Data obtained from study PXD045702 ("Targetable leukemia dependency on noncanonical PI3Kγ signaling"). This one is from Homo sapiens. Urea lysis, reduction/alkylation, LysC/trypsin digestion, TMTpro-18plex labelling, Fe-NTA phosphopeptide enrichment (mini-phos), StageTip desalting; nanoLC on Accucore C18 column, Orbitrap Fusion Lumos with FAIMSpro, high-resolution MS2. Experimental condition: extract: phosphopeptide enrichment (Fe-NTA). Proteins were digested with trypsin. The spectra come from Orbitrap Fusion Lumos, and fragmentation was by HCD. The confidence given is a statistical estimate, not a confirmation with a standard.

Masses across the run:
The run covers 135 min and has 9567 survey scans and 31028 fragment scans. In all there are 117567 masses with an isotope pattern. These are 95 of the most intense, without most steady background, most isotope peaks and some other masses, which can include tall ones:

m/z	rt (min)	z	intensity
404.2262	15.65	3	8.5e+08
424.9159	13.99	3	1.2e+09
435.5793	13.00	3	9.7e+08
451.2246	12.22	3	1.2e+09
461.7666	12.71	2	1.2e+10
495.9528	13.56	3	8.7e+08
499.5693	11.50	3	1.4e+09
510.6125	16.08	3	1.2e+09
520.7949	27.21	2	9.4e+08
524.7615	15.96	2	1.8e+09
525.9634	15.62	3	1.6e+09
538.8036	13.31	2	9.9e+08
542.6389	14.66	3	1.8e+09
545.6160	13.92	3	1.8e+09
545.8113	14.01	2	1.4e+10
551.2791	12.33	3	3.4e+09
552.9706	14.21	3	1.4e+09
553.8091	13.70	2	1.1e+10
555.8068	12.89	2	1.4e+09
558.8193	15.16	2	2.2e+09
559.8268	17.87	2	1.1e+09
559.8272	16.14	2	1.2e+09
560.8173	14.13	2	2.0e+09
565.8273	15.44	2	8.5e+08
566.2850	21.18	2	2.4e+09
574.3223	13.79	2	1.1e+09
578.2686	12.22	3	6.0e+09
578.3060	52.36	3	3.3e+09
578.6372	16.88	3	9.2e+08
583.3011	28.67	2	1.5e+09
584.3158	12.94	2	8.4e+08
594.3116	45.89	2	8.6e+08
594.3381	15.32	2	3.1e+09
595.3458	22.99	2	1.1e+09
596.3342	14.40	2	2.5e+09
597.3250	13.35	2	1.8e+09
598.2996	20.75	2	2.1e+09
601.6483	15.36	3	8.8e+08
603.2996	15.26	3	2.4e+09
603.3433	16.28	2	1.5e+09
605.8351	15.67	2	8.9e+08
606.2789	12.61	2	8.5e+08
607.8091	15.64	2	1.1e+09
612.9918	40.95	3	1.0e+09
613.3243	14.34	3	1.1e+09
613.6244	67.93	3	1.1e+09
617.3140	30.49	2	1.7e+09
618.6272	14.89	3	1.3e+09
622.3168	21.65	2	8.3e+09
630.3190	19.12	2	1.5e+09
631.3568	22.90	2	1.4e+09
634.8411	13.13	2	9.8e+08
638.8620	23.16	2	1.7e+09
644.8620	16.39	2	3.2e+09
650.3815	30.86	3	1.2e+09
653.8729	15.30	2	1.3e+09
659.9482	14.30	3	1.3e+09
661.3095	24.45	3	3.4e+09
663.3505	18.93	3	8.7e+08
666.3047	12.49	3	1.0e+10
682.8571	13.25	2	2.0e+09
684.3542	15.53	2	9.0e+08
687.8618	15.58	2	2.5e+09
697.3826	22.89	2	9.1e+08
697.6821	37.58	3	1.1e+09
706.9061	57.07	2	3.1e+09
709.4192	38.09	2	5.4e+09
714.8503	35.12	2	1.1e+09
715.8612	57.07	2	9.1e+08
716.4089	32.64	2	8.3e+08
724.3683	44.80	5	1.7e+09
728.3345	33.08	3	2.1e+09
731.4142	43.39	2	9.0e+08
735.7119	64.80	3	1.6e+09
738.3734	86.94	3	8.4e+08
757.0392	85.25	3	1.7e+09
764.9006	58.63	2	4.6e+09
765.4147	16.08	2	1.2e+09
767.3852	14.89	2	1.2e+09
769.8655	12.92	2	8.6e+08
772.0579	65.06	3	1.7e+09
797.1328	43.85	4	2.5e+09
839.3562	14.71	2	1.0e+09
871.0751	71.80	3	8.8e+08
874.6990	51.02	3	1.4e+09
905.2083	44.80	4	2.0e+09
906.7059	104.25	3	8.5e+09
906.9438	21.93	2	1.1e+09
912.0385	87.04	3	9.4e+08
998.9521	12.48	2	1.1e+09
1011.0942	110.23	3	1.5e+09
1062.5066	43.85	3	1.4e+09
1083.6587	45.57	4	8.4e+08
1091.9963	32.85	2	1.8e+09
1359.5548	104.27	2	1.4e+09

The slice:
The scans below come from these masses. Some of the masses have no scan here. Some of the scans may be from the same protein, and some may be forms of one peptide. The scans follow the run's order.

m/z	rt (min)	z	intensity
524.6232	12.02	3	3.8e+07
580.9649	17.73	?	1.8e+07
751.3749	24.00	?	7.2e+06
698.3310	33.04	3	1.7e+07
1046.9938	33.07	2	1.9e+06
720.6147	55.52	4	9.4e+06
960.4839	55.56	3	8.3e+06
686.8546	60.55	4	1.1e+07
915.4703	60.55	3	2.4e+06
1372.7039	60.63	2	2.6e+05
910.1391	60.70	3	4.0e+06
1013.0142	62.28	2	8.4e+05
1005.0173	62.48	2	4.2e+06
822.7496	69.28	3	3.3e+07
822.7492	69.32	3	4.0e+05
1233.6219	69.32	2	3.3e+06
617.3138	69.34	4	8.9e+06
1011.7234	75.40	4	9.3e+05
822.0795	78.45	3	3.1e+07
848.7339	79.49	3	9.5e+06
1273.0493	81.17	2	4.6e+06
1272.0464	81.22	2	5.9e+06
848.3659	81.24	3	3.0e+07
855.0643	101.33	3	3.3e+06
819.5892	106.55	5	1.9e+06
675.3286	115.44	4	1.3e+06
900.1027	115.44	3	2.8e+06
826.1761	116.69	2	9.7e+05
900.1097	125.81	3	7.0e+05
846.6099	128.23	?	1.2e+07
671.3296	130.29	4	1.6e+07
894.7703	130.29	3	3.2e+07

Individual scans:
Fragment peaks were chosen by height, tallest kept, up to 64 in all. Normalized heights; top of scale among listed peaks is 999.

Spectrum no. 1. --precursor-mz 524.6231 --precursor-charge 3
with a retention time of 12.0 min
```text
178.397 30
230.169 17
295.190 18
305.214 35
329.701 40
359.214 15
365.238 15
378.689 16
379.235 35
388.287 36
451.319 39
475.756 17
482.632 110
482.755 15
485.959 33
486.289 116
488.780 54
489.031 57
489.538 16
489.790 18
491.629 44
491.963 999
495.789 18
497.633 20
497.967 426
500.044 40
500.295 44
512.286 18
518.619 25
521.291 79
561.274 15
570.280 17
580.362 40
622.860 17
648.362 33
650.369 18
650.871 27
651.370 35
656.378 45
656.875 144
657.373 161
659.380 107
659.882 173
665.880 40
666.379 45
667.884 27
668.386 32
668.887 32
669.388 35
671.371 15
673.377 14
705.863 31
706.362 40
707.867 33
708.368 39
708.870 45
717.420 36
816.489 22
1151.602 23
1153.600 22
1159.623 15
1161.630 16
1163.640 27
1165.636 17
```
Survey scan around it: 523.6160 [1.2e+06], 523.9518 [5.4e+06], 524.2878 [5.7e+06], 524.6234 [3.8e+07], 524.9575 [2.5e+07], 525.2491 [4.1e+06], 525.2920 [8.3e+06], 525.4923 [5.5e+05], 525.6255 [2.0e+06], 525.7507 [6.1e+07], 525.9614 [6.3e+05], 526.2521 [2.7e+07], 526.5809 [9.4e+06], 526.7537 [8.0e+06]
Assignment: [+304.2071]-QRS[+79.9663]VHEK[+304.2071]
Confidence in the match: 99%
Other candidates: -
Assignments: 295.19 [b(2)(2+)], 305.21 [intact tag], 329.70 [b(3)-98(2+)], 359.21 [y(3)(2+)], 378.69 [b(3)(2+)], 379.24 [b(4)-98(2+)], 451.32 [y(1)], 491.96 [precursor-98(3+)], 512.29 [b(6)-98(2+)], 518.62 [precursor-18(3+)], 561.27 [b(6)(2+)], 580.36 [y(2)], 717.42 [y(3)], 816.49 [y(4)]

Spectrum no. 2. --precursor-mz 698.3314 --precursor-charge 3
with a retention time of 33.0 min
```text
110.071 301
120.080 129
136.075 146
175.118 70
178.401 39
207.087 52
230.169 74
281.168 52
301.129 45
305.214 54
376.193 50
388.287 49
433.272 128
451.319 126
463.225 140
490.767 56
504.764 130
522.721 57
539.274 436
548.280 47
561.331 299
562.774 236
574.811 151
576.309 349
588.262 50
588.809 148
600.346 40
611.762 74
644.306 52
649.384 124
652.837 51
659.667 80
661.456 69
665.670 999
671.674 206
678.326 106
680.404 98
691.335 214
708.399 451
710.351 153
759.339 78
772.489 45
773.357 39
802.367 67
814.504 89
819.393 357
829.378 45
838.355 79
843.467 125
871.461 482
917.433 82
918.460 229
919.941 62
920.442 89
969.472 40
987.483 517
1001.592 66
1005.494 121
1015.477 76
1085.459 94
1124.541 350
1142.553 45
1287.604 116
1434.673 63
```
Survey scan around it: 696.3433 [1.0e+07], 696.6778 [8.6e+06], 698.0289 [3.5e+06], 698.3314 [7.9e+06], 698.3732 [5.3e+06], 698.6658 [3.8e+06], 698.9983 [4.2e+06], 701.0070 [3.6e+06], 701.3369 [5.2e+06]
Assignment: [+304.2071]-QQFYHS[+79.9663]VQDLSGGSR
Confidence in the match: 99%
Other candidates: -
Assignments: 110.07 [immonium H], 120.08 [immonium F], 136.08 [immonium Y], 175.12 [y(1)], 301.13 [int(YH)], 305.21 [intact tag], 376.19 [y(4)], 433.27 [b(1)], 463.23 [y(5)], 504.76 [b(5)(2+)], 539.27 [b(6)-98(2+)], 561.33 [b(2)], 562.77 [y(11)-98(2+)], 576.31 [y(6)], 588.26 [b(6)(2+)], 588.81 [b(7)-98(2+)], 611.76 [y(11)(2+)], 644.31 [y(12)-98(2+)], 652.84 [b(8)-98(2+)], 665.67 [precursor-98(3+)], 680.40 [a(3)], 691.34 [y(7)], 708.40 [b(3)], 710.35 [b(9)-98(2+)], 759.34 [b(9)(2+)], 802.37 [y(8)-17], 819.39 [y(8)], 843.47 [a(4)], 871.46 [b(4)], 918.46 [y(9)], 987.48 [y(10)-98], 1085.46 [y(10)], 1124.54 [y(11)-98], 1287.60 [y(12)-98], 1434.67 [y(13)-98]

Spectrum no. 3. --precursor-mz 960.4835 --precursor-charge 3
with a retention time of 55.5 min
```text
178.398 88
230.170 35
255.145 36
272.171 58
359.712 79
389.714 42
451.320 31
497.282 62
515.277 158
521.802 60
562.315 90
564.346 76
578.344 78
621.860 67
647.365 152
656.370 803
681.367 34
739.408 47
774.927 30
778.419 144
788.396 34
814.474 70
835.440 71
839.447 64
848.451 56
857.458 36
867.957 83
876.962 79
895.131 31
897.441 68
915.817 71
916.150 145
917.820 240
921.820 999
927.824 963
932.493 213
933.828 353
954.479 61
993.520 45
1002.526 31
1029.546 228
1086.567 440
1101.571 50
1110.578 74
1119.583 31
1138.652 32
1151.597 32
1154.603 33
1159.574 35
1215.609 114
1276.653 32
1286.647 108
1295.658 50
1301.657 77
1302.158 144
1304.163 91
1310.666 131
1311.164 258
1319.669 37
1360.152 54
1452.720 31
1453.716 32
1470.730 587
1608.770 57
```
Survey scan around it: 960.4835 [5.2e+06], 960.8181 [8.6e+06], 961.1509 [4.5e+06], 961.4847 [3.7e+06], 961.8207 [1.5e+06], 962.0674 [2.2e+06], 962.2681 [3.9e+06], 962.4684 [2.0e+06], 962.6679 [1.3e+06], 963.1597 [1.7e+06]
Assignment: [+304.2071]-AADRLPNLSS[+79.9663]PSAEGPPGPPSGPAPR
Confidence in the match: 98%
Other candidates: -
Assignments: 255.15 [y(2)-17], 272.17 [y(2)], 359.71 [b(4)(2+)], 389.71 [y(8)(2+)], 497.28 [y(5)], 515.28 [y(11)(2+)], 521.80 [b(7)(2+)], 562.32 [b(3)], 578.34 [b(8)(2+)], 621.86 [b(9)(2+)], 656.37 [b(10)-98(2+)], 681.37 [y(7)], 778.42 [y(8)], 788.40 [b(12)-18(2+)], 814.47 [b(5)-17], 835.44 [y(9)], 848.45 [b(14)-98(2+)], 876.96 [b(15)-98(2+)], 897.44 [b(14)(2+)], 927.82 [precursor-98(3+)], 932.49 [y(10)], 954.48 [precursor-18(3+)], 1002.53 [b(18)-98(2+)], 1029.55 [y(11)], 1086.57 [y(12)], 1110.58 [y(23)-98(2+)], 1138.65 [b(8)-17], 1159.57 [y(23)(2+)], 1215.61 [y(13)], 1286.65 [y(14)], 1452.72 [y(16)-18], 1453.72 [y(16)-17], 1470.73 [y(16)]

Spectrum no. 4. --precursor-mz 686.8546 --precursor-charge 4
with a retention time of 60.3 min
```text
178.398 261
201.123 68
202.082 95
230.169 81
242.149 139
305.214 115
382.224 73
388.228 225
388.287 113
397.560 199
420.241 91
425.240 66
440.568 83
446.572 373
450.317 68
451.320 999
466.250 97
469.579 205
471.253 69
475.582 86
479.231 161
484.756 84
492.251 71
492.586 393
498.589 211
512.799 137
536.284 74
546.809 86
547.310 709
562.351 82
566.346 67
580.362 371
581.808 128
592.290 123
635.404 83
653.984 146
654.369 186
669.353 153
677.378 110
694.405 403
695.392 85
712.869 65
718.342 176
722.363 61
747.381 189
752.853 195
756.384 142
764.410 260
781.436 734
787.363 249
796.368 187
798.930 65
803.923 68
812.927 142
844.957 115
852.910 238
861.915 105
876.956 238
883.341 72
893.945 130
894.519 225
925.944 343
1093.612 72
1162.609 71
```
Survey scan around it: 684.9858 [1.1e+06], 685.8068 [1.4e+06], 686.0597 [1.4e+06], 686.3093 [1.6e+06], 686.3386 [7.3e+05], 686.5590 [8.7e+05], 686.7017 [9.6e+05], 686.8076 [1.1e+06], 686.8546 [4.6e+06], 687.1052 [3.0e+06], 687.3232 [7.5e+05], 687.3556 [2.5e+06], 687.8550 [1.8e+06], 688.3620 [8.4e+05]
Assignment: [+304.2071]-DGDK[+304.2071]S[+79.9663]PM[+15.9949]SSLQISNEK[+304.2071]
Confidence in the match: 99%
Other candidates: -
Assignments: 201.12 [int(SL)], 202.08 [int(SN)], 242.15 [int(LQ)], 305.21 [intact tag], 420.24 [b(1)], 451.32 [y(1)], 512.80 [b(4)(2+)], 547.31 [b(5)-98(2+)], 562.35 [y(2)-18], 580.36 [y(2)], 592.29 [b(3)], 669.35 [b(7)-98(2+)], 677.38 [y(3)-17], 694.41 [y(3)], 712.87 [b(8)-98(2+)], 718.34 [b(7)(2+)], 752.85 [b(8)-18(2+)], 756.38 [b(9)-98(2+)], 764.41 [y(4)-17], 781.44 [y(4)], 796.37 [b(9)-18(2+)], 812.93 [b(10)-98(2+)], 852.91 [b(10)-18(2+)], 861.92 [b(10)(2+)], 876.96 [b(11)-98(2+)], 894.52 [y(5)], 925.94 [b(11)(2+)], 1093.61 [b(5)-98]

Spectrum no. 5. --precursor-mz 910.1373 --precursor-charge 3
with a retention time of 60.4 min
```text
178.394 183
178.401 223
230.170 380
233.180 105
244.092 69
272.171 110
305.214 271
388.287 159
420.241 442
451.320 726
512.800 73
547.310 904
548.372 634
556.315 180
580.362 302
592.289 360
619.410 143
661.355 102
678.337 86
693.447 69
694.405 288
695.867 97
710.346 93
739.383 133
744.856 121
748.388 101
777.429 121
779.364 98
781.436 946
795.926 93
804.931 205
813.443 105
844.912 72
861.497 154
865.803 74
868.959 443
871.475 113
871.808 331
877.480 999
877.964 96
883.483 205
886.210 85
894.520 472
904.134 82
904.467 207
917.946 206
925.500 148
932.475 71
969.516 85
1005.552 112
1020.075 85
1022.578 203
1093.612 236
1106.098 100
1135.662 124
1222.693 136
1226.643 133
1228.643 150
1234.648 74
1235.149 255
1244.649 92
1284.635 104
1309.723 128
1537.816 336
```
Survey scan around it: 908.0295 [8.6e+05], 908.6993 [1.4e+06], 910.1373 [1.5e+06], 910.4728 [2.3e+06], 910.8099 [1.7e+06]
Against scan 4, this peptide measures about 16.00 Da lighter. The peaks in common include scan 4's b(1), b(3), b(4)(2+), y(1), y(2), y(3), y(4) and y(5). Moved by the same mass, divided by the ion's charge: that scan's b(7)(2+) to 710.35, b(11)(2+) to 917.95.
Assignment: [+304.2071]-DGDK[+304.2071]S[+79.9663]PMSSLQISNEK[+304.2071]
Confidence in the match: 99%
Other candidates: -
Assignments: 244.09 [int(NE)], 305.21 [intact tag], 420.24 [b(1)], 451.32 [y(1)], 512.80 [b(4)(2+)], 547.31 [b(5)-98(2+)], 580.36 [y(2)], 592.29 [b(3)], 661.36 [b(7)-98(2+)], 694.41 [y(3)], 710.35 [b(7)(2+)], 744.86 [b(8)-18(2+)], 748.39 [b(9)-98(2+)], 781.44 [y(4)], 804.93 [b(10)-98(2+)], 844.91 [b(10)-18(2+)], 868.96 [b(11)-98(2+)], 877.48 [precursor-98(3+)], 894.52 [y(5)], 904.13 [precursor-18(3+)], 904.47 [precursor-17(3+)], 917.95 [b(11)(2+)], 925.50 [b(12)-98(2+)], 1005.55 [y(6)-17], 1020.08 [y(13)-98(2+)], 1022.58 [y(6)], 1093.61 [b(5)-98], 1106.10 [y(15)-98(2+)], 1135.66 [y(7)], 1222.69 [y(8)], 1309.72 [y(9)], 1537.82 [y(11)]

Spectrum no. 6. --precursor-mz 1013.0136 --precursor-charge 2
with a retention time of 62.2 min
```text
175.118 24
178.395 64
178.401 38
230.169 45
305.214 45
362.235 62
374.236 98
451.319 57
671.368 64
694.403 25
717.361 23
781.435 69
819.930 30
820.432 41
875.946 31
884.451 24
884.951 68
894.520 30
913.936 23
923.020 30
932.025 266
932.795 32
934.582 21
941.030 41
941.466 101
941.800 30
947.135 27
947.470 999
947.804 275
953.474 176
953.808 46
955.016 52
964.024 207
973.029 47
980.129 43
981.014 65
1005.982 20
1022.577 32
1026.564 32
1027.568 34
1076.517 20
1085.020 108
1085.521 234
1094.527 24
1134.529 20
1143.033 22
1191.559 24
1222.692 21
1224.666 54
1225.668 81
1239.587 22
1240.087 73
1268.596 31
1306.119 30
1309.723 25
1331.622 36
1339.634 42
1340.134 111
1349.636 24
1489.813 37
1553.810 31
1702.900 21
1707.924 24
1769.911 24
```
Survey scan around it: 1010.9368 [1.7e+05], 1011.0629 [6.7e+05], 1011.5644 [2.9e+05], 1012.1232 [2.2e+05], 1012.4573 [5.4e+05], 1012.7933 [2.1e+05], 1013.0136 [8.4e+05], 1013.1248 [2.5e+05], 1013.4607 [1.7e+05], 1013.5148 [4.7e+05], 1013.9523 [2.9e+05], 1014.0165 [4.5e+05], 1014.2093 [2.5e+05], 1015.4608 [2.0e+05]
Relative to scan 4, this peptide measures about 719.38 Da lighter. Shared peaks include scan 4's y(1), y(3), y(4) and y(5).
Assignment: [+304.2071]-S[+79.9663]PM[+15.9949]SSLQISNEK[+304.2071]
Confidence in the match: 90%
Other candidates: -
Assignments: 305.21 [intact tag], 451.32 [y(1)], 694.40 [y(3)], 781.44 [y(4)], 894.52 [y(5)], 964.02 [precursor-98(2+)], 981.01 [precursor-64(2+)], 1022.58 [y(6)], 1222.69 [y(8)], 1309.72 [y(9)], 1331.62 [b(9)], 1489.81 [y(11)-64], 1553.81 [y(11)]

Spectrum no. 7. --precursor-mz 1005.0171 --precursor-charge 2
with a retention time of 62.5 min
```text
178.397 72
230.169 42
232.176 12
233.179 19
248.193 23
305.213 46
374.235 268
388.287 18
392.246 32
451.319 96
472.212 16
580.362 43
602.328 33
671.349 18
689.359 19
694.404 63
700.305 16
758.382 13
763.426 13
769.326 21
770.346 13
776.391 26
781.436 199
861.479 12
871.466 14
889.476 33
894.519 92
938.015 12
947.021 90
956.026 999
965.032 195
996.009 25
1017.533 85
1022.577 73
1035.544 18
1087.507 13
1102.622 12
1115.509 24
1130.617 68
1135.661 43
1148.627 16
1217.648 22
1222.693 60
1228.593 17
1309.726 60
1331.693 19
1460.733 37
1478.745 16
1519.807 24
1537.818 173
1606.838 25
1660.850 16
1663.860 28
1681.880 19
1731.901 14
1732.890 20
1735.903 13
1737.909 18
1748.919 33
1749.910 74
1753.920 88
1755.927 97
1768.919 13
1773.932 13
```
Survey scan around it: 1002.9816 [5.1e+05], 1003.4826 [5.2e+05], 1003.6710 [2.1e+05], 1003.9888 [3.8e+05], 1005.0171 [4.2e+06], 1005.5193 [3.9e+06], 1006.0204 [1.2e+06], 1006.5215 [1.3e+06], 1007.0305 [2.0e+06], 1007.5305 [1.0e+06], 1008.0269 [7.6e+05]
Compared with scan 6, the neutral mass is about 15.99 Da lighter. Recurring here: that scan's y(1), y(3), y(4), y(5), y(6), y(8) and y(9). Shifted by that mass: that scan's y(11) to 1537.82.
Assignment: [+304.2071]-S[+79.9663]PMSSLQISNEK[+304.2071]
Confidence in the match: 99%
Other candidates: -
Assignments: 305.21 [intact tag], 451.32 [y(1)], 472.21 [b(1)], 580.36 [y(2)], 602.33 [b(3)-98], 689.36 [b(4)-98], 694.40 [y(3)], 700.31 [b(3)], 763.43 [y(4)-18], 769.33 [b(4)-18], 776.39 [b(5)-98], 781.44 [y(4)], 889.48 [b(6)-98], 894.52 [y(5)], 956.03 [precursor-98(2+)], 996.01 [precursor-18(2+)], 1017.53 [b(7)-98], 1022.58 [y(6)], 1115.51 [b(7)], 1130.62 [b(8)-98], 1135.66 [y(7)], 1217.65 [b(9)-98], 1222.69 [y(8)], 1228.59 [b(8)], 1309.73 [y(9)], 1331.69 [b(10)-98], 1460.73 [b(11)-98], 1519.81 [y(11)-18], 1537.82 [y(11)]

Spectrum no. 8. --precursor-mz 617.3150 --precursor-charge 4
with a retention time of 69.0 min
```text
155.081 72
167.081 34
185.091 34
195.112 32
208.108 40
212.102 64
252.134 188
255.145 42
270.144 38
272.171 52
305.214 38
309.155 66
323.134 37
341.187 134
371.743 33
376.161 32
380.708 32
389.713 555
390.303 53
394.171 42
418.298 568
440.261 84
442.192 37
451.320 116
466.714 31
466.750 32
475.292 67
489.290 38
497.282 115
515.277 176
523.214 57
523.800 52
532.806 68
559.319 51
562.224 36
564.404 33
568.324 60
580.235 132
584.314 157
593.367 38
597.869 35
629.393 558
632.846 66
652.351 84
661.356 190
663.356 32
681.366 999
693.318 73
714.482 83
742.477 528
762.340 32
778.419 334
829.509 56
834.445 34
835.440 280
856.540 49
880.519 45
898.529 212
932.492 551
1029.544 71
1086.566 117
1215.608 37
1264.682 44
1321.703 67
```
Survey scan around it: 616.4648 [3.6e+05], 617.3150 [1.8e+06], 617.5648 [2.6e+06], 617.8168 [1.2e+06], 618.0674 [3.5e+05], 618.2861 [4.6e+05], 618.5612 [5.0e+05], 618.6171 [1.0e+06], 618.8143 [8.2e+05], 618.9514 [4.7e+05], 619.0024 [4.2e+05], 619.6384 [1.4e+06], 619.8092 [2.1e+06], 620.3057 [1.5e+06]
Against scan 3, the neutral mass is about 413.20 Da lighter. Shared peaks include that scan's y(8), y(8)(2+), y(9), y(10), y(11), y(11)(2+), y(12) and y(13).
Assignment: [+304.2071]-LPNLSS[+79.9663]PSAEGPPGPPSGPAPR
Confidence in the match: 90%
Other candidates: [+304.2071]-LPNLSSPS[+79.9663]AEGPPGPPSGPAPR (5%)
The site of the modification is ambiguous.
Assignments for the first candidate: 155.08 [int(GP)], 167.08 [int(PS-18)], 185.09 [int(PS)], 195.11 [int(PP)], 212.10 [int(PN)], 252.13 [int(GPP)], 255.15 [y(2)-17], 272.17 [y(2)], 305.21 [intact tag], 309.16 [int(GPPG)], 341.19 [y(7)(2+)], 380.71 [y(8)-18(2+)], 389.71 [y(8)(2+)], 390.30 [a(1)], 418.30 [b(1)], 440.26 [y(4)], 442.19 [int(PSAEG)], 466.75 [y(10)(2+)], 497.28 [y(5)], 515.28 [y(11)(2+)], 584.31 [y(6)], 629.39 [b(3)], 663.36 [y(7)-18], 681.37 [y(7)], 714.48 [a(4)], 742.48 [b(4)], 778.42 [y(8)], 829.51 [b(5)], 835.44 [y(9)], 898.53 [b(6)-98], 932.49 [y(10)], 1029.54 [y(11)], 1086.57 [y(12)], 1215.61 [y(13)]

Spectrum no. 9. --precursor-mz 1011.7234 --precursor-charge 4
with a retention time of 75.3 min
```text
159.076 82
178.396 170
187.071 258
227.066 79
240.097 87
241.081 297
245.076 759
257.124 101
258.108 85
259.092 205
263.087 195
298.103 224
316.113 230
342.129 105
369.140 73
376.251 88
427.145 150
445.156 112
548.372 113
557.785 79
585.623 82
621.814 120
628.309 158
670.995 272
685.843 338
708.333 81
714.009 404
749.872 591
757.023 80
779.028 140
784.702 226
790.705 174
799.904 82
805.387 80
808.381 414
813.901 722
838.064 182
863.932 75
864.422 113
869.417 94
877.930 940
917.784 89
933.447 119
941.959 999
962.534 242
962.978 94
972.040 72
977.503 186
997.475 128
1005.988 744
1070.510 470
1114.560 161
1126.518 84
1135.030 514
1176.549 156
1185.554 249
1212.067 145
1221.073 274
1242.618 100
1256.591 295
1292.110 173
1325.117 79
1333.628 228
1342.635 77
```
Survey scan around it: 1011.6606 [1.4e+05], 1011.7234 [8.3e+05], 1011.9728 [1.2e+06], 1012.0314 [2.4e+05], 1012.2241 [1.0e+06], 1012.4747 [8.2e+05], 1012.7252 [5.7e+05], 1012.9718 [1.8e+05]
Assignment: [+304.2071]-AAC[+57.0215]EQLHQQQQQQQEETAAATLLLQGEEEGEED
Confidence in the match: 99%
Other candidates: -
Assignments: 159.08 [int(GE-28)], 187.07 [int(GE)], 240.10 [int(EQ-18)], 241.08 [int(EE-18)], 245.08 [y(2)-18], 257.12 [int(QQ)], 258.11 [int(EQ)], 259.09 [int(EE)], 263.09 [y(2)], 298.10 [int(GEE-18)], 316.11 [int(GEE)], 376.25 [b(1)], 445.16 [int(GEEE)], 557.79 [b(7)(2+)], 621.81 [b(8)(2+)], 685.84 [b(9)(2+)], 749.87 [b(10)(2+)], 805.39 [b(11)-17(2+)], 813.90 [b(11)(2+)], 864.42 [b(5)], 869.42 [b(12)-17(2+)], 877.93 [b(12)(2+)], 933.45 [b(13)-17(2+)], 941.96 [b(13)(2+)], 977.50 [b(6)], 997.48 [b(14)-17(2+)], 1005.99 [b(14)(2+)], 1070.51 [b(15)(2+)], 1114.56 [b(7)], 1126.52 [b(16)-17(2+)], 1135.03 [b(16)(2+)], 1176.55 [b(17)-18(2+)], 1185.55 [b(17)(2+)], 1212.07 [b(18)-18(2+)], 1221.07 [b(18)(2+)], 1242.62 [b(8)], 1256.59 [b(19)(2+)], 1292.11 [b(20)(2+)], 1333.63 [b(21)-18(2+)], 1342.64 [b(21)(2+)]

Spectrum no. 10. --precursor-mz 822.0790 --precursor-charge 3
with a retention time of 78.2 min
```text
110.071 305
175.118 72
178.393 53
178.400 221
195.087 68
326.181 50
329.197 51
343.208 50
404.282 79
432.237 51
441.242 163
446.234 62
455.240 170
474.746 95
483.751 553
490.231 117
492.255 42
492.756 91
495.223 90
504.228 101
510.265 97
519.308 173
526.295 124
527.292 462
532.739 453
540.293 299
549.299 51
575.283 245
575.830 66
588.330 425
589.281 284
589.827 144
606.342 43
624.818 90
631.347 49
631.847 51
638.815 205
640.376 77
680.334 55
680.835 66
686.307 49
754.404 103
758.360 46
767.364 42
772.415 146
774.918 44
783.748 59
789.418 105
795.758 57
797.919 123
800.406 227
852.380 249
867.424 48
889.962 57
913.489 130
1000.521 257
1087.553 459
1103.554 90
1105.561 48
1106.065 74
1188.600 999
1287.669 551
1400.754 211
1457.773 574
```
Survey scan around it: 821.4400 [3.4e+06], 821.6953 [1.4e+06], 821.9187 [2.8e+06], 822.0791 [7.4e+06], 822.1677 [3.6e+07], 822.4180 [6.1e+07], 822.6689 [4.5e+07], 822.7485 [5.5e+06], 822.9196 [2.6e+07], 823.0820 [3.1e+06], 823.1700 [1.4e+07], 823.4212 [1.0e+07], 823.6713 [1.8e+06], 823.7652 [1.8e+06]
Assignment: [+304.2071]-VDS[+79.9663]PSHGLVTSSLC[+57.0215]IPSPAR
Confidence in the match: 99%
Other candidates: -
Assignments: 110.07 [immonium H], 175.12 [y(1)], 195.09 [int(HG)], 326.18 [y(3)-17], 343.21 [y(3)], 404.28 [b(1)], 455.24 [b(6)-98(2+)], 483.75 [b(7)-98(2+)], 492.26 [y(9)-17(2+)], 495.22 [b(6)-18(2+)], 504.23 [b(6)(2+)], 510.27 [y(5)-17], 519.31 [b(2)], 527.29 [y(5)], 532.74 [b(7)(2+)], 540.29 [b(8)-98(2+)], 588.33 [b(3)-98], 589.28 [b(8)(2+)], 589.83 [b(9)-98(2+)], 638.82 [b(9)(2+)], 640.38 [y(6)], 680.33 [b(10)-18(2+)], 680.84 [b(10)-18(2+) 13C], 686.31 [b(3)], 767.36 [b(12)-18(2+)], 772.42 [b(5)-98], 789.42 [precursor-98(3+)], 797.92 [y(15)(2+)], 800.41 [y(7)], 852.38 [b(5)-18], 889.96 [y(17)(2+)], 913.49 [y(8)], 1000.52 [y(9)], 1087.55 [y(10)], 1188.60 [y(11)], 1287.67 [y(12)], 1400.75 [y(13)], 1457.77 [y(14)]

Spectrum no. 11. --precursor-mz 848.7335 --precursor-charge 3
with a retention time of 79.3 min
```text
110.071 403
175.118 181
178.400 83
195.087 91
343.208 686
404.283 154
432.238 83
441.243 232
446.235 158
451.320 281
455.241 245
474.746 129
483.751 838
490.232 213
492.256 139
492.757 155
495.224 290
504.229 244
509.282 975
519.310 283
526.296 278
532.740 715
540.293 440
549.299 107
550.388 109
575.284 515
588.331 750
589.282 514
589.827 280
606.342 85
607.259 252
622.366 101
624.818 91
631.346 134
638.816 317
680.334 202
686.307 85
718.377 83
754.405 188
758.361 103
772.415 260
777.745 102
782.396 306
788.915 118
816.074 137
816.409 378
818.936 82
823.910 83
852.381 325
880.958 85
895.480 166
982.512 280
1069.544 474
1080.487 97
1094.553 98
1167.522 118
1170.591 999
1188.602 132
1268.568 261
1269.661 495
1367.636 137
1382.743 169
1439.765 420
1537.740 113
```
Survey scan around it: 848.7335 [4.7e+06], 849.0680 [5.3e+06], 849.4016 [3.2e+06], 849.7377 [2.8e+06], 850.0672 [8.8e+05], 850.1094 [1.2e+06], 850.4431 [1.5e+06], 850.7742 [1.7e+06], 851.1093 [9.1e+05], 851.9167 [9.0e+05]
Compared with scan 10, this peptide measures about 79.96 Da heavier. Recurring here: scan 10's b(2), b(3), b(6)(2+), b(7)(2+), b(8)(2+), b(9)(2+), y(1) and y(3). Moved by the same mass: that scan's y(5) to 607.26, y(9) to 1080.49, y(10) to 1167.52, y(11) to 1268.57, y(12) to 1367.64.
Assignment: [+304.2071]-VDS[+79.9663]PSHGLVTSSLC[+57.0215]IPS[+79.9663]PAR
Confidence in the match: 99%
Other candidates: -
Assignments: 110.07 [immonium H], 175.12 [y(1)], 195.09 [int(HG)], 343.21 [y(3)], 404.28 [b(1)], 455.24 [b(6)-98(2+)], 483.75 [b(7)-98(2+)], 492.26 [int(PSHGL)], 495.22 [b(6)-18(2+)], 504.23 [b(6)(2+)], 509.28 [y(5)-98], 519.31 [b(2)], 532.74 [b(7)(2+)], 540.29 [b(8)-98(2+)], 588.33 [b(3)-98], 589.28 [b(8)(2+)], 589.83 [b(9)-98(2+)], 607.26 [y(5)], 622.37 [y(6)-98], 638.82 [b(9)(2+)], 680.33 [b(10)-18(2+)], 686.31 [b(3)], 772.42 [b(5)-98], 782.40 [y(7)-98], 788.92 [y(15)-98(2+)], 816.07 [precursor-98(3+)], 816.41 [precursor-98(3+) 13C], 823.91 [b(13)-18(2+)], 852.38 [b(5)-18], 880.96 [y(17)-98(2+)], 895.48 [y(8)-98], 982.51 [y(9)-98], 1069.54 [y(10)-98], 1080.49 [y(9)], 1167.52 [y(10)], 1170.59 [y(11)-98], 1268.57 [y(11)], 1269.66 [y(12)-98], 1367.64 [y(12)], 1382.74 [y(13)-98], 1439.77 [y(14)-98], 1537.74 [y(14)]

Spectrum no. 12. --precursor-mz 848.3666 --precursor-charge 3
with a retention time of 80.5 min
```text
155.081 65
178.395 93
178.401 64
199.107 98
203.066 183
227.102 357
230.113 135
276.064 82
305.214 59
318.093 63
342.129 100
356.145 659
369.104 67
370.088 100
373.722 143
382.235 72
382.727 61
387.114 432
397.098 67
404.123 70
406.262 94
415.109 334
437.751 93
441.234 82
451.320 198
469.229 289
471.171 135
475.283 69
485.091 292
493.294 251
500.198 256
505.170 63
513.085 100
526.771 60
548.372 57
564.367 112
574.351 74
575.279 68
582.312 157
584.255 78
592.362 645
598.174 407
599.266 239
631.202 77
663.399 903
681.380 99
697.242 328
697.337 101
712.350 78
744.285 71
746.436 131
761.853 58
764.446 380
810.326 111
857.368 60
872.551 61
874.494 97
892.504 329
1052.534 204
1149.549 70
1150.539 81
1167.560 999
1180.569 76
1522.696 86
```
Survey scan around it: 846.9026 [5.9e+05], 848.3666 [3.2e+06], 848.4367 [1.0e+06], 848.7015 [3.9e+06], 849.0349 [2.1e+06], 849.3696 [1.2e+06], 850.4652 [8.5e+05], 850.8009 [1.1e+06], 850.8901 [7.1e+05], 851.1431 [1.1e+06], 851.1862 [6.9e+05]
Assignment: [+304.2071]-TSVATQC[+57.0215]DPEEIIVLS[+79.9663]DS[+79.9663]D
Confidence in the match: 99%
Other candidates: -
Assignments: 199.11 [int(PE-28)], 203.07 [y(2)-98], 227.10 [int(PE)], 230.11 [int(TQ)], 276.06 [int(C[+57.0215]D)], 305.21 [intact tag], 318.09 [y(3)-98], 342.13 [int(DPE)], 356.15 [int(PEE)], 404.12 [int(QC[+57.0215]D)], 406.26 [b(1)], 469.23 [int(PEEI)], 471.17 [int(DPEE)], 475.28 [b(2)-18], 485.09 [y(4)-98], 493.29 [b(2)], 505.17 [int(TQC[+57.0215]D)], 564.37 [a(3)], 574.35 [b(3)-18], 582.31 [int(PEEII)], 592.36 [b(3)], 598.17 [y(5)-98], 663.40 [b(4)], 681.38 [int(PEEIIV)], 697.24 [y(6)-98], 746.44 [b(5)-18], 764.45 [b(5)], 810.33 [y(7)-98], 874.49 [b(6)-18], 892.50 [b(6)], 1052.53 [b(7)], 1149.55 [b(8)-18], 1150.54 [b(8)-17], 1167.56 [b(8)], 1522.70 [b(11)]

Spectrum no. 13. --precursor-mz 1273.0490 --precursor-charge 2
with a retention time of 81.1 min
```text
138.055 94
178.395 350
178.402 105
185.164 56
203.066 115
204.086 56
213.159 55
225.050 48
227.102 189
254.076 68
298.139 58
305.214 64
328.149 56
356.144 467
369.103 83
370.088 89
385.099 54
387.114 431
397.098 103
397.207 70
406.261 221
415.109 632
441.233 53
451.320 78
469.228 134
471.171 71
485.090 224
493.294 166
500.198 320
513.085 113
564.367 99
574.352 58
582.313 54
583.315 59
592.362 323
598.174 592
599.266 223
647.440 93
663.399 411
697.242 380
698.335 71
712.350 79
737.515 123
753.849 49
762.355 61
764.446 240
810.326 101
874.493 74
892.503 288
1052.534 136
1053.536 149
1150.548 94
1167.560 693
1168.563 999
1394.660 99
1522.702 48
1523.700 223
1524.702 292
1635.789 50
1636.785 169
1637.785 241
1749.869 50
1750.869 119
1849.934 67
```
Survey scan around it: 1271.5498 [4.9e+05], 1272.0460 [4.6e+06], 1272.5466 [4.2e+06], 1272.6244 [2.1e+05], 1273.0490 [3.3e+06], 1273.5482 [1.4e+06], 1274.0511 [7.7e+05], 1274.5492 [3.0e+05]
Assignment: [+304.2071]-TSVATQC[+57.0215]DPEEIIVLS[+79.9663]DS[+79.9663]D at M+2
Confidence in the match: 99%
Other candidates: -
Assignments: 203.07 [y(2)-98], 305.21 [intact tag], 356.14 [int(PEE)], 406.26 [b(1)], 469.23 [int(PEEI)], 471.17 [int(DPEE)], 485.09 [y(4)-98], 493.29 [b(2)], 564.37 [a(3)], 574.35 [b(3)-18], 582.31 [int(PEEII)], 583.32 [int(PEEII) 13C], 592.36 [b(3)], 598.17 [y(5)-98], 663.40 [b(4)], 697.24 [y(6)-98], 764.45 [b(5)], 810.33 [y(7)-98], 874.49 [b(6)-18], 892.50 [b(6)], 1052.53 [b(7)], 1053.54 [b(7) 13C], 1167.56 [b(8)], 1168.56 [b(8) 13C], 1522.70 [b(11)], 1523.70 [b(11) 13C], 1524.70 [b(11) 13C2], 1635.79 [b(12)], 1636.79 [b(12) 13C], 1637.79 [b(12) 13C2]

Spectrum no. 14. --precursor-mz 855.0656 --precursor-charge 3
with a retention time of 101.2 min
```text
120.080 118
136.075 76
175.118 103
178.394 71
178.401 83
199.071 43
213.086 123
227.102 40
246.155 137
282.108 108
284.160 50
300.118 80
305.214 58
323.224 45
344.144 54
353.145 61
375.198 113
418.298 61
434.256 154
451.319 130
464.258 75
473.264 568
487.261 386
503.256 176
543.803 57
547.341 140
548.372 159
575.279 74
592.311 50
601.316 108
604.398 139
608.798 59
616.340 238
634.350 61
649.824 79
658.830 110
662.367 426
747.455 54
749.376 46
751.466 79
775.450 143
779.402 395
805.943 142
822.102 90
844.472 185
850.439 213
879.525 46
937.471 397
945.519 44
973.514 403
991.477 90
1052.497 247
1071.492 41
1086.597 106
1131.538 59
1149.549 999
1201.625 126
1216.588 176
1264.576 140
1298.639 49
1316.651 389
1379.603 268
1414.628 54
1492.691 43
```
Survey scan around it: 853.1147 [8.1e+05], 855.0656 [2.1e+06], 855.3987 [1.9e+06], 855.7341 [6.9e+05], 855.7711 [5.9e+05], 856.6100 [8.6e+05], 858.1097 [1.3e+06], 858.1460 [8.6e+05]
Assignment: [+304.2071]-ELDLS[+79.9663]ELDDPDSAYLQEAR
Confidence in the match: 99%
Other candidates: -
Assignments: 136.08 [immonium Y], 175.12 [y(1)], 213.09 [int(DP)], 246.16 [y(2)], 282.11 [int(PDS-18)], 300.12 [int(PDS)], 305.21 [intact tag], 344.14 [int(LDD)], 375.20 [y(3)], 434.26 [b(1)], 503.26 [y(4)], 547.34 [b(2)], 575.28 [y(10)(2+)], 616.34 [y(5)], 662.37 [b(3)], 747.46 [a(4)], 775.45 [b(4)], 779.40 [y(6)], 844.47 [b(5)-98], 850.44 [y(7)], 937.47 [y(8)], 973.51 [b(6)-98], 1052.50 [y(9)], 1071.49 [b(6)], 1086.60 [b(7)-98], 1131.54 [y(10)-18], 1149.55 [y(10)], 1201.63 [b(8)-98], 1264.58 [y(11)], 1316.65 [b(9)-98], 1379.60 [y(12)], 1414.63 [b(9)], 1492.69 [y(13)]

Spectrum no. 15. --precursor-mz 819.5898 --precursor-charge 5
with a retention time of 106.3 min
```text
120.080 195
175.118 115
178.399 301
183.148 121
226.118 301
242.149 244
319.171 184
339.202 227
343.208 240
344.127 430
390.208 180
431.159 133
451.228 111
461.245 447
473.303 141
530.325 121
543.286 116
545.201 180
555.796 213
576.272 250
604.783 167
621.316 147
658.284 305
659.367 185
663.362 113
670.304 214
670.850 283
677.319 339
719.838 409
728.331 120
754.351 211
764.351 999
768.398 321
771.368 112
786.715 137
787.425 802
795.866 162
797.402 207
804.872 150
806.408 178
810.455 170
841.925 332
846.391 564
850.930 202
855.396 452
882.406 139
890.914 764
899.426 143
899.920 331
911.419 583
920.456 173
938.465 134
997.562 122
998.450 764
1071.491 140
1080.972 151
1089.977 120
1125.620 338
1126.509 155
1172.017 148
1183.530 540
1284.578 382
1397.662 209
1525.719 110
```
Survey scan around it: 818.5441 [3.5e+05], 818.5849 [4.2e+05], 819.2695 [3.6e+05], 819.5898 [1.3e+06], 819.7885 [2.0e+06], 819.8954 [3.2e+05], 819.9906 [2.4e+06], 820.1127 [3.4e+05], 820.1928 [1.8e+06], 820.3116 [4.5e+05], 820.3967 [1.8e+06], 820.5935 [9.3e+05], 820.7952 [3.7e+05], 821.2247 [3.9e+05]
Assignment: [+304.2071]-STST[+79.9663]PNVHMVSTTAPMDSNLIQLTGQSFSTDAAGSR
Confidence in the match: 30%
Other candidates: [+304.2071]-STS[+79.9663]TPNVHMVSTTAPMDSNLIQLTGQSFSTDAAGSR (30%); [+304.2071]-S[+79.9663]TSTPNVHMVSTTAPMDSNLIQLTGQSFSTDAAGSR (25%); [+304.2071]-ST[+79.9663]STPNVHMVSTTAPMDSNLIQLTGQSFSTDAAGSR (10%)
The site of the modification is ambiguous.
Assignments for the first candidate: 120.08 [immonium F], 175.12 [y(1)], 242.15 [int(IQ)], 319.17 [y(3)], 344.13 [int(PMD)], 390.21 [y(4)], 431.16 [int(PMDS)], 461.25 [y(5)], 545.20 [int(PMDSN)], 555.80 [b(8)-98(2+)], 576.27 [y(6)], 604.78 [b(8)(2+)], 621.32 [b(9)-98(2+)], 658.28 [int(PMDSNL)], 663.36 [b(4)-98], 670.30 [b(9)(2+)], 670.85 [b(10)-98(2+)], 677.32 [y(7)], 719.84 [b(10)(2+)], 754.35 [b(11)-18(2+)], 764.35 [y(8)], 804.87 [b(12)-18(2+)], 850.93 [b(14)-98(2+)], 855.40 [b(13)-18(2+)], 890.91 [b(14)-18(2+)], 899.92 [b(14)(2+)], 911.42 [y(9)], 998.45 [y(10)], 1126.51 [y(11)], 1172.02 [b(19)(2+)], 1183.53 [y(12)], 1284.58 [y(13)], 1397.66 [y(14)]

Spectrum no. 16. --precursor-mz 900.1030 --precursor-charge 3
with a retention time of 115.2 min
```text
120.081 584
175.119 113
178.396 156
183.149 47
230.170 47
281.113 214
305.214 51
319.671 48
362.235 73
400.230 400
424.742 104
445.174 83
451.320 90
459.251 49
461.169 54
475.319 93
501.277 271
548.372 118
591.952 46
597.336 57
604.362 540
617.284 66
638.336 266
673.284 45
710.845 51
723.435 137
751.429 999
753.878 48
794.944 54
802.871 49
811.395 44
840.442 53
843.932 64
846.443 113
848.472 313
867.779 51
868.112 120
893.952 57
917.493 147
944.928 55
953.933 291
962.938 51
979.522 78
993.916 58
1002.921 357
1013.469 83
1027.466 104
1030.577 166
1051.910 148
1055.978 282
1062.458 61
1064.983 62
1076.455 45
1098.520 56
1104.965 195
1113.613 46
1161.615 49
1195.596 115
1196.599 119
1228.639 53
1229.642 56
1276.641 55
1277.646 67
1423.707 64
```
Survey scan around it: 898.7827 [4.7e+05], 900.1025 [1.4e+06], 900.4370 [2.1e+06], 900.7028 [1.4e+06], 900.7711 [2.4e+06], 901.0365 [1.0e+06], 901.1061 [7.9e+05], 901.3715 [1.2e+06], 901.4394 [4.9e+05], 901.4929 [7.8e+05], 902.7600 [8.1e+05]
Assignment: [+304.2071]-GLEFPMTDLDM[+15.9949]LS[+79.9663]PIHTPQR
Confidence in the match: 95%
Other candidates: -
Assignments: 120.08 [immonium F], 175.12 [y(1)], 305.21 [intact tag], 319.67 [y(5)(2+)], 362.24 [b(1)], 400.23 [y(3)], 424.74 [y(7)(2+)], 445.17 [int(PMTD)], 459.25 [y(8)-98(2+)], 475.32 [b(2)], 501.28 [y(4)], 604.36 [b(3)], 638.34 [y(5)], 673.28 [int(PMTDLD)], 723.44 [a(4)], 751.43 [b(4)], 811.40 [y(14)-98(2+)], 917.49 [y(8)-98], 979.52 [b(6)], 1030.58 [y(9)-98], 1195.60 [b(8)], 1196.60 [b(8) 13C], 1423.71 [b(10)]

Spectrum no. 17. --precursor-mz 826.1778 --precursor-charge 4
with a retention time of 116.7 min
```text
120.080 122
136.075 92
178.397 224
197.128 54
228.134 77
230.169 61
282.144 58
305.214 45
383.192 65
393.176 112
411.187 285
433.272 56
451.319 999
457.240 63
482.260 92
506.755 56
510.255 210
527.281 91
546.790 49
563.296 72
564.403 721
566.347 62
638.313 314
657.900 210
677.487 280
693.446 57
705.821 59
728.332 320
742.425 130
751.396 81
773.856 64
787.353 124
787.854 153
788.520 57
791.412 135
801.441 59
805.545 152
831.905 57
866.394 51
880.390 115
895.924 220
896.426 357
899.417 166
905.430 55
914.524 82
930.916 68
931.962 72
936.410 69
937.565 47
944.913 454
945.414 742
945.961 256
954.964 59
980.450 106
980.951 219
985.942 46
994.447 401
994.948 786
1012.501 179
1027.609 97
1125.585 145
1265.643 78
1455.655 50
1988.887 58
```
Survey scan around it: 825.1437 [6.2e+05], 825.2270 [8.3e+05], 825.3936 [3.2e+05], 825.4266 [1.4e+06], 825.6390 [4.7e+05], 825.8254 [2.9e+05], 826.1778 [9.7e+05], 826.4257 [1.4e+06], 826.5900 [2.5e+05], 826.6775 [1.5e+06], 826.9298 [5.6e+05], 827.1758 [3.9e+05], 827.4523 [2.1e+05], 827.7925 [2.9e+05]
Assignment: [+304.2071]-NLGYRDS[+79.9663]GYYWEVPPSEVQLLK[+304.2071]
Confidence in the match: 70%
Other candidates: [+304.2071]-NLGY[+79.9663]RDSGYYWEVPPSEVQLLK[+304.2071] (10%); [+304.2071]-NLGYRDSGY[+79.9663]YWEVPPSEVQLLK[+304.2071] (5%)
The site of the modification is ambiguous.
Assignments for the first candidate: 136.08 [immonium Y], 282.14 [int(PPS)], 305.21 [intact tag], 411.19 [int(PPSE)], 451.32 [y(1)], 510.26 [int(PPSEV)], 546.79 [b(7)-98(2+)], 564.40 [y(2)], 638.31 [int(PPSEVQ)], 657.90 [y(9)(2+)], 677.49 [y(3)], 705.82 [b(9)(2+)], 787.35 [b(10)(2+)], 787.85 [b(10)(2+) 13C], 788.52 [y(4)-17], 805.55 [y(4)], 880.39 [b(11)(2+)], 895.92 [b(12)-98(2+)], 896.43 [b(12)-98(2+) 13C], 944.91 [b(12)(2+)], 945.41 [b(12)(2+) 13C], 985.94 [b(13)-17(2+)], 994.45 [b(13)(2+)], 994.95 [b(13)(2+) 13C]

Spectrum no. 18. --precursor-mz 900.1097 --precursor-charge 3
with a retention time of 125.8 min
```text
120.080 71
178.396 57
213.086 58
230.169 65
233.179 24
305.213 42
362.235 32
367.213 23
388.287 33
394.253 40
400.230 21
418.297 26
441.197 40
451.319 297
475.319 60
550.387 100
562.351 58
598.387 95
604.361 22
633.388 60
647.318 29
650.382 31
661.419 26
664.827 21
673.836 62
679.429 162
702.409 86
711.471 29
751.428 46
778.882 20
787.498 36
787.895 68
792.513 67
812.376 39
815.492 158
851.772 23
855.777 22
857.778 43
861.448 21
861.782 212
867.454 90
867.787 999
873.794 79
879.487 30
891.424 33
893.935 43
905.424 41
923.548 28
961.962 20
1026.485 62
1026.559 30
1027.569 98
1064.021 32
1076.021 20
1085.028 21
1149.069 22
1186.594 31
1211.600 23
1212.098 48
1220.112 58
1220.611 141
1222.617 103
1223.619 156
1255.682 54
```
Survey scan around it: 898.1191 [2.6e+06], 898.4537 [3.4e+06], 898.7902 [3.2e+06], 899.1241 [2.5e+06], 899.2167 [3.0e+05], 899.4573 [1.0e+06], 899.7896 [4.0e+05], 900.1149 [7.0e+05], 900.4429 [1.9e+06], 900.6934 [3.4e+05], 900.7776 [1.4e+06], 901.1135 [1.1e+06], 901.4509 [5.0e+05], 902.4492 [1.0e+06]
Same precursor as scan 16, but 11 min later. A modification may sit on another residue here, which would move the fragments between the two sites. The peaks in common include that scan's b(1), b(2), b(3), b(4) and y(3).
Assignment: [+304.2071]-GLEFPM[+15.9949]TDLDMLSPIHT[+79.9663]PQR
Confidence in the match: 80%
Other candidates: [+304.2071]-GLEFPM[+15.9949]TDLDMLS[+79.9663]PIHTPQR (5%)
The site of the modification is ambiguous.
Assignments for the first candidate: 120.08 [immonium F], 305.21 [intact tag], 362.24 [b(1)], 400.23 [y(3)], 475.32 [b(2)], 604.36 [b(3)], 751.43 [b(4)], 1211.60 [b(8)]

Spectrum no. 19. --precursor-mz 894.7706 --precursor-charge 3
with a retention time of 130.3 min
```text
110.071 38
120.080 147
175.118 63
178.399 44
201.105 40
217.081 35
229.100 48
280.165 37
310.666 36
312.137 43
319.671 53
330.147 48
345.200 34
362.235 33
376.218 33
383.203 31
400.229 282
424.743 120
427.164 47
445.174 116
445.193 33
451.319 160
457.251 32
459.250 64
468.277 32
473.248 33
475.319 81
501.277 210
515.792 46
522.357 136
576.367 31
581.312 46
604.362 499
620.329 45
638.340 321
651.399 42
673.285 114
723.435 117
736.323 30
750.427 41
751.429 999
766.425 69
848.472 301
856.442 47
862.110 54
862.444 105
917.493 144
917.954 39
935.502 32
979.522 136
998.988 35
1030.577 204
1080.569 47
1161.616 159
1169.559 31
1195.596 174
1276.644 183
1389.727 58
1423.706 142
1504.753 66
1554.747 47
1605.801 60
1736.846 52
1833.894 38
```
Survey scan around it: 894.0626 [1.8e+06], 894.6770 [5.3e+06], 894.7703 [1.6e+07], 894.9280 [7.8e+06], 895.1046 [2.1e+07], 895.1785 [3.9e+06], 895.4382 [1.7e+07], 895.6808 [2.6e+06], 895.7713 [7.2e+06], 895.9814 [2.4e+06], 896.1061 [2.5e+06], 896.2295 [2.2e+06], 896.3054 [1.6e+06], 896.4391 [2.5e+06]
Compared with scan 16, this peptide measures about 16.00 Da lighter. Shared peaks include that scan's b(8), b(10), y(1), y(3), y(4), y(5), y(5)(2+) and y(7)(2+).
Assignment: [+304.2071]-GLEFPMTDLDMLS[+79.9663]PIHTPQR
Confidence in the match: 95%
Other candidates: [+304.2071]-GLEFPMTDLDMLSPIHT[+79.9663]PQR (5%)
The site of the modification is ambiguous.
Assignments for the first candidate: 110.07 [immonium H], 120.08 [immonium F], 175.12 [y(1)], 201.11 [int(PM-28)], 217.08 [int(TD)], 229.10 [int(PM)], 310.67 [y(5)-18(2+)], 312.14 [int(PMT-18)], 319.67 [y(5)(2+)], 330.15 [int(PMT)], 362.24 [b(1)], 383.20 [y(3)-17], 400.23 [y(3)], 424.74 [y(7)(2+)], 445.17 [int(PMTD)], 445.19 [int(TDLD)], 459.25 [y(8)-98(2+)], 475.32 [b(2)], 501.28 [y(4)], 515.79 [y(9)-98(2+)], 576.37 [a(3)], 581.31 [y(10)-98(2+)], 604.36 [b(3)], 620.33 [y(5)-18], 638.34 [y(5)], 673.29 [int(PMTDLD)], 723.44 [a(4)], 751.43 [b(4)], 862.11 [precursor-98(3+)], 862.44 [precursor-98(3+) 13C], 917.49 [y(8)-98], 979.52 [b(6)], 1030.58 [y(9)-98], 1080.57 [b(7)], 1161.62 [y(10)-98], 1195.60 [b(8)], 1276.64 [y(11)-98], 1389.73 [y(12)-98], 1423.71 [b(10)], 1504.75 [y(13)-98], 1554.75 [b(11)], 1605.80 [y(14)-98], 1736.85 [b(13)-98], 1833.89 [b(14)-98]

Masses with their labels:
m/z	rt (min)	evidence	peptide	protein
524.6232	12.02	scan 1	[+304.2071]-QRS[+79.9663]VHEK[+304.2071]	DAXX
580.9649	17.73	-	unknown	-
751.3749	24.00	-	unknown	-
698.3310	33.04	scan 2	[+304.2071]-QQFYHS[+79.9663]VQDLSGGSR	ARAF
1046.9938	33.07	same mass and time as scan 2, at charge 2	[+304.2071]-QQFYHS[+79.9663]VQDLSGGSR	ARAF
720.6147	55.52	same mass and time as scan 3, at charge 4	[+304.2071]-AADRLPNLSS[+79.9663]PSAEGPPGPPSGPAPR	TOM1
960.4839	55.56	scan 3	[+304.2071]-AADRLPNLSS[+79.9663]PSAEGPPGPPSGPAPR	TOM1
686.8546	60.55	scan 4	[+304.2071]-DGDK[+304.2071]S[+79.9663]PM[+15.9949]SSLQISNEK[+304.2071]	DAXX
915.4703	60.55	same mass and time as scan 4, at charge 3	[+304.2071]-DGDK[+304.2071]S[+79.9663]PM[+15.9949]SSLQISNEK[+304.2071]	DAXX
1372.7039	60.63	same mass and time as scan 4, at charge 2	[+304.2071]-DGDK[+304.2071]S[+79.9663]PM[+15.9949]SSLQISNEK[+304.2071]	DAXX
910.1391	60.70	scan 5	[+304.2071]-DGDK[+304.2071]S[+79.9663]PMSSLQISNEK[+304.2071]	DAXX
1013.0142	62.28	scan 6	[+304.2071]-S[+79.9663]PM[+15.9949]SSLQISNEK[+304.2071]	DAXX
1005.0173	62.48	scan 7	[+304.2071]-S[+79.9663]PMSSLQISNEK[+304.2071]	DAXX
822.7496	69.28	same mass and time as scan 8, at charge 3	[+304.2071]-LPNLSS[+79.9663]PSAEGPPGPPSGPAPR (site uncertain)	TOM1
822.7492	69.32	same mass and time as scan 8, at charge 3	[+304.2071]-LPNLSS[+79.9663]PSAEGPPGPPSGPAPR (site uncertain)	TOM1
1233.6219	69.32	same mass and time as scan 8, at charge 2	[+304.2071]-LPNLSS[+79.9663]PSAEGPPGPPSGPAPR (site uncertain)	TOM1
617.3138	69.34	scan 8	[+304.2071]-LPNLSS[+79.9663]PSAEGPPGPPSGPAPR (site uncertain)	TOM1
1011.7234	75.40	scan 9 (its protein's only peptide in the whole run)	[+304.2071]-AAC[+57.0215]EQLHQQQQQQQEETAAATLLLQGEEEGEED	PURA (rests on one peptide)
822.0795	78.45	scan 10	[+304.2071]-VDS[+79.9663]PSHGLVTSSLC[+57.0215]IPSPAR	DAXX
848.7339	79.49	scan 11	[+304.2071]-VDS[+79.9663]PSHGLVTSSLC[+57.0215]IPS[+79.9663]PAR	DAXX
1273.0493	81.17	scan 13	[+304.2071]-TSVATQC[+57.0215]DPEEIIVLS[+79.9663]DS[+79.9663]D at M+2	DAXX
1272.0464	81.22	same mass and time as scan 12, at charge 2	[+304.2071]-TSVATQC[+57.0215]DPEEIIVLS[+79.9663]DS[+79.9663]D	DAXX
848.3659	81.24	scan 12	[+304.2071]-TSVATQC[+57.0215]DPEEIIVLS[+79.9663]DS[+79.9663]D	DAXX
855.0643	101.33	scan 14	[+304.2071]-ELDLS[+79.9663]ELDDPDSAYLQEAR	DAXX
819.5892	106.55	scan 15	[+304.2071]-STST[+79.9663]PNVHMVSTTAPMDSNLIQLTGQSFSTDAAGSR (site uncertain)	ARAF
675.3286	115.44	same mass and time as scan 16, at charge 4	[+304.2071]-GLEFPMTDLDM[+15.9949]LS[+79.9663]PIHTPQR	TOM1
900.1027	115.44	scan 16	[+304.2071]-GLEFPMTDLDM[+15.9949]LS[+79.9663]PIHTPQR	TOM1
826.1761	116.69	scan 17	[+304.2071]-NLGYRDS[+79.9663]GYYWEVPPSEVQLLK[+304.2071] (site uncertain)	ARAF
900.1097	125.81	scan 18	[+304.2071]-GLEFPM[+15.9949]TDLDMLSPIHT[+79.9663]PQR (site uncertain)	TOM1
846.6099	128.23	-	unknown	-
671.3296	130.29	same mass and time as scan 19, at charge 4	[+304.2071]-GLEFPMTDLDMLS[+79.9663]PIHTPQR (site uncertain)	TOM1
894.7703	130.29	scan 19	[+304.2071]-GLEFPMTDLDMLS[+79.9663]PIHTPQR (site uncertain)	TOM1

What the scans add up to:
- Scans 1, 4, 5, 6, 7, 10, 11, 12, 13 and 14: 6 peptides of Death domain-associated protein 6 (DAXX, Q9UER7). These scans cover residues 209-227, 491-506, 652-658, 686-705 and 722-740 of its 740 residues.
- Scans 2, 15 and 17: 3 peptides of Serine/threonine-protein kinase A-Raf (ARAF, P10398). These scans cover residues 152-166, 212-247 and 293-314 of its 606 residues.
- Scans 3, 8, 16, 18 and 19: 3 peptides of Target of Myb1 membrane trafficking protein (TOM1, O60784). These scans cover residues 148-167 and 453-478 of its 492 residues.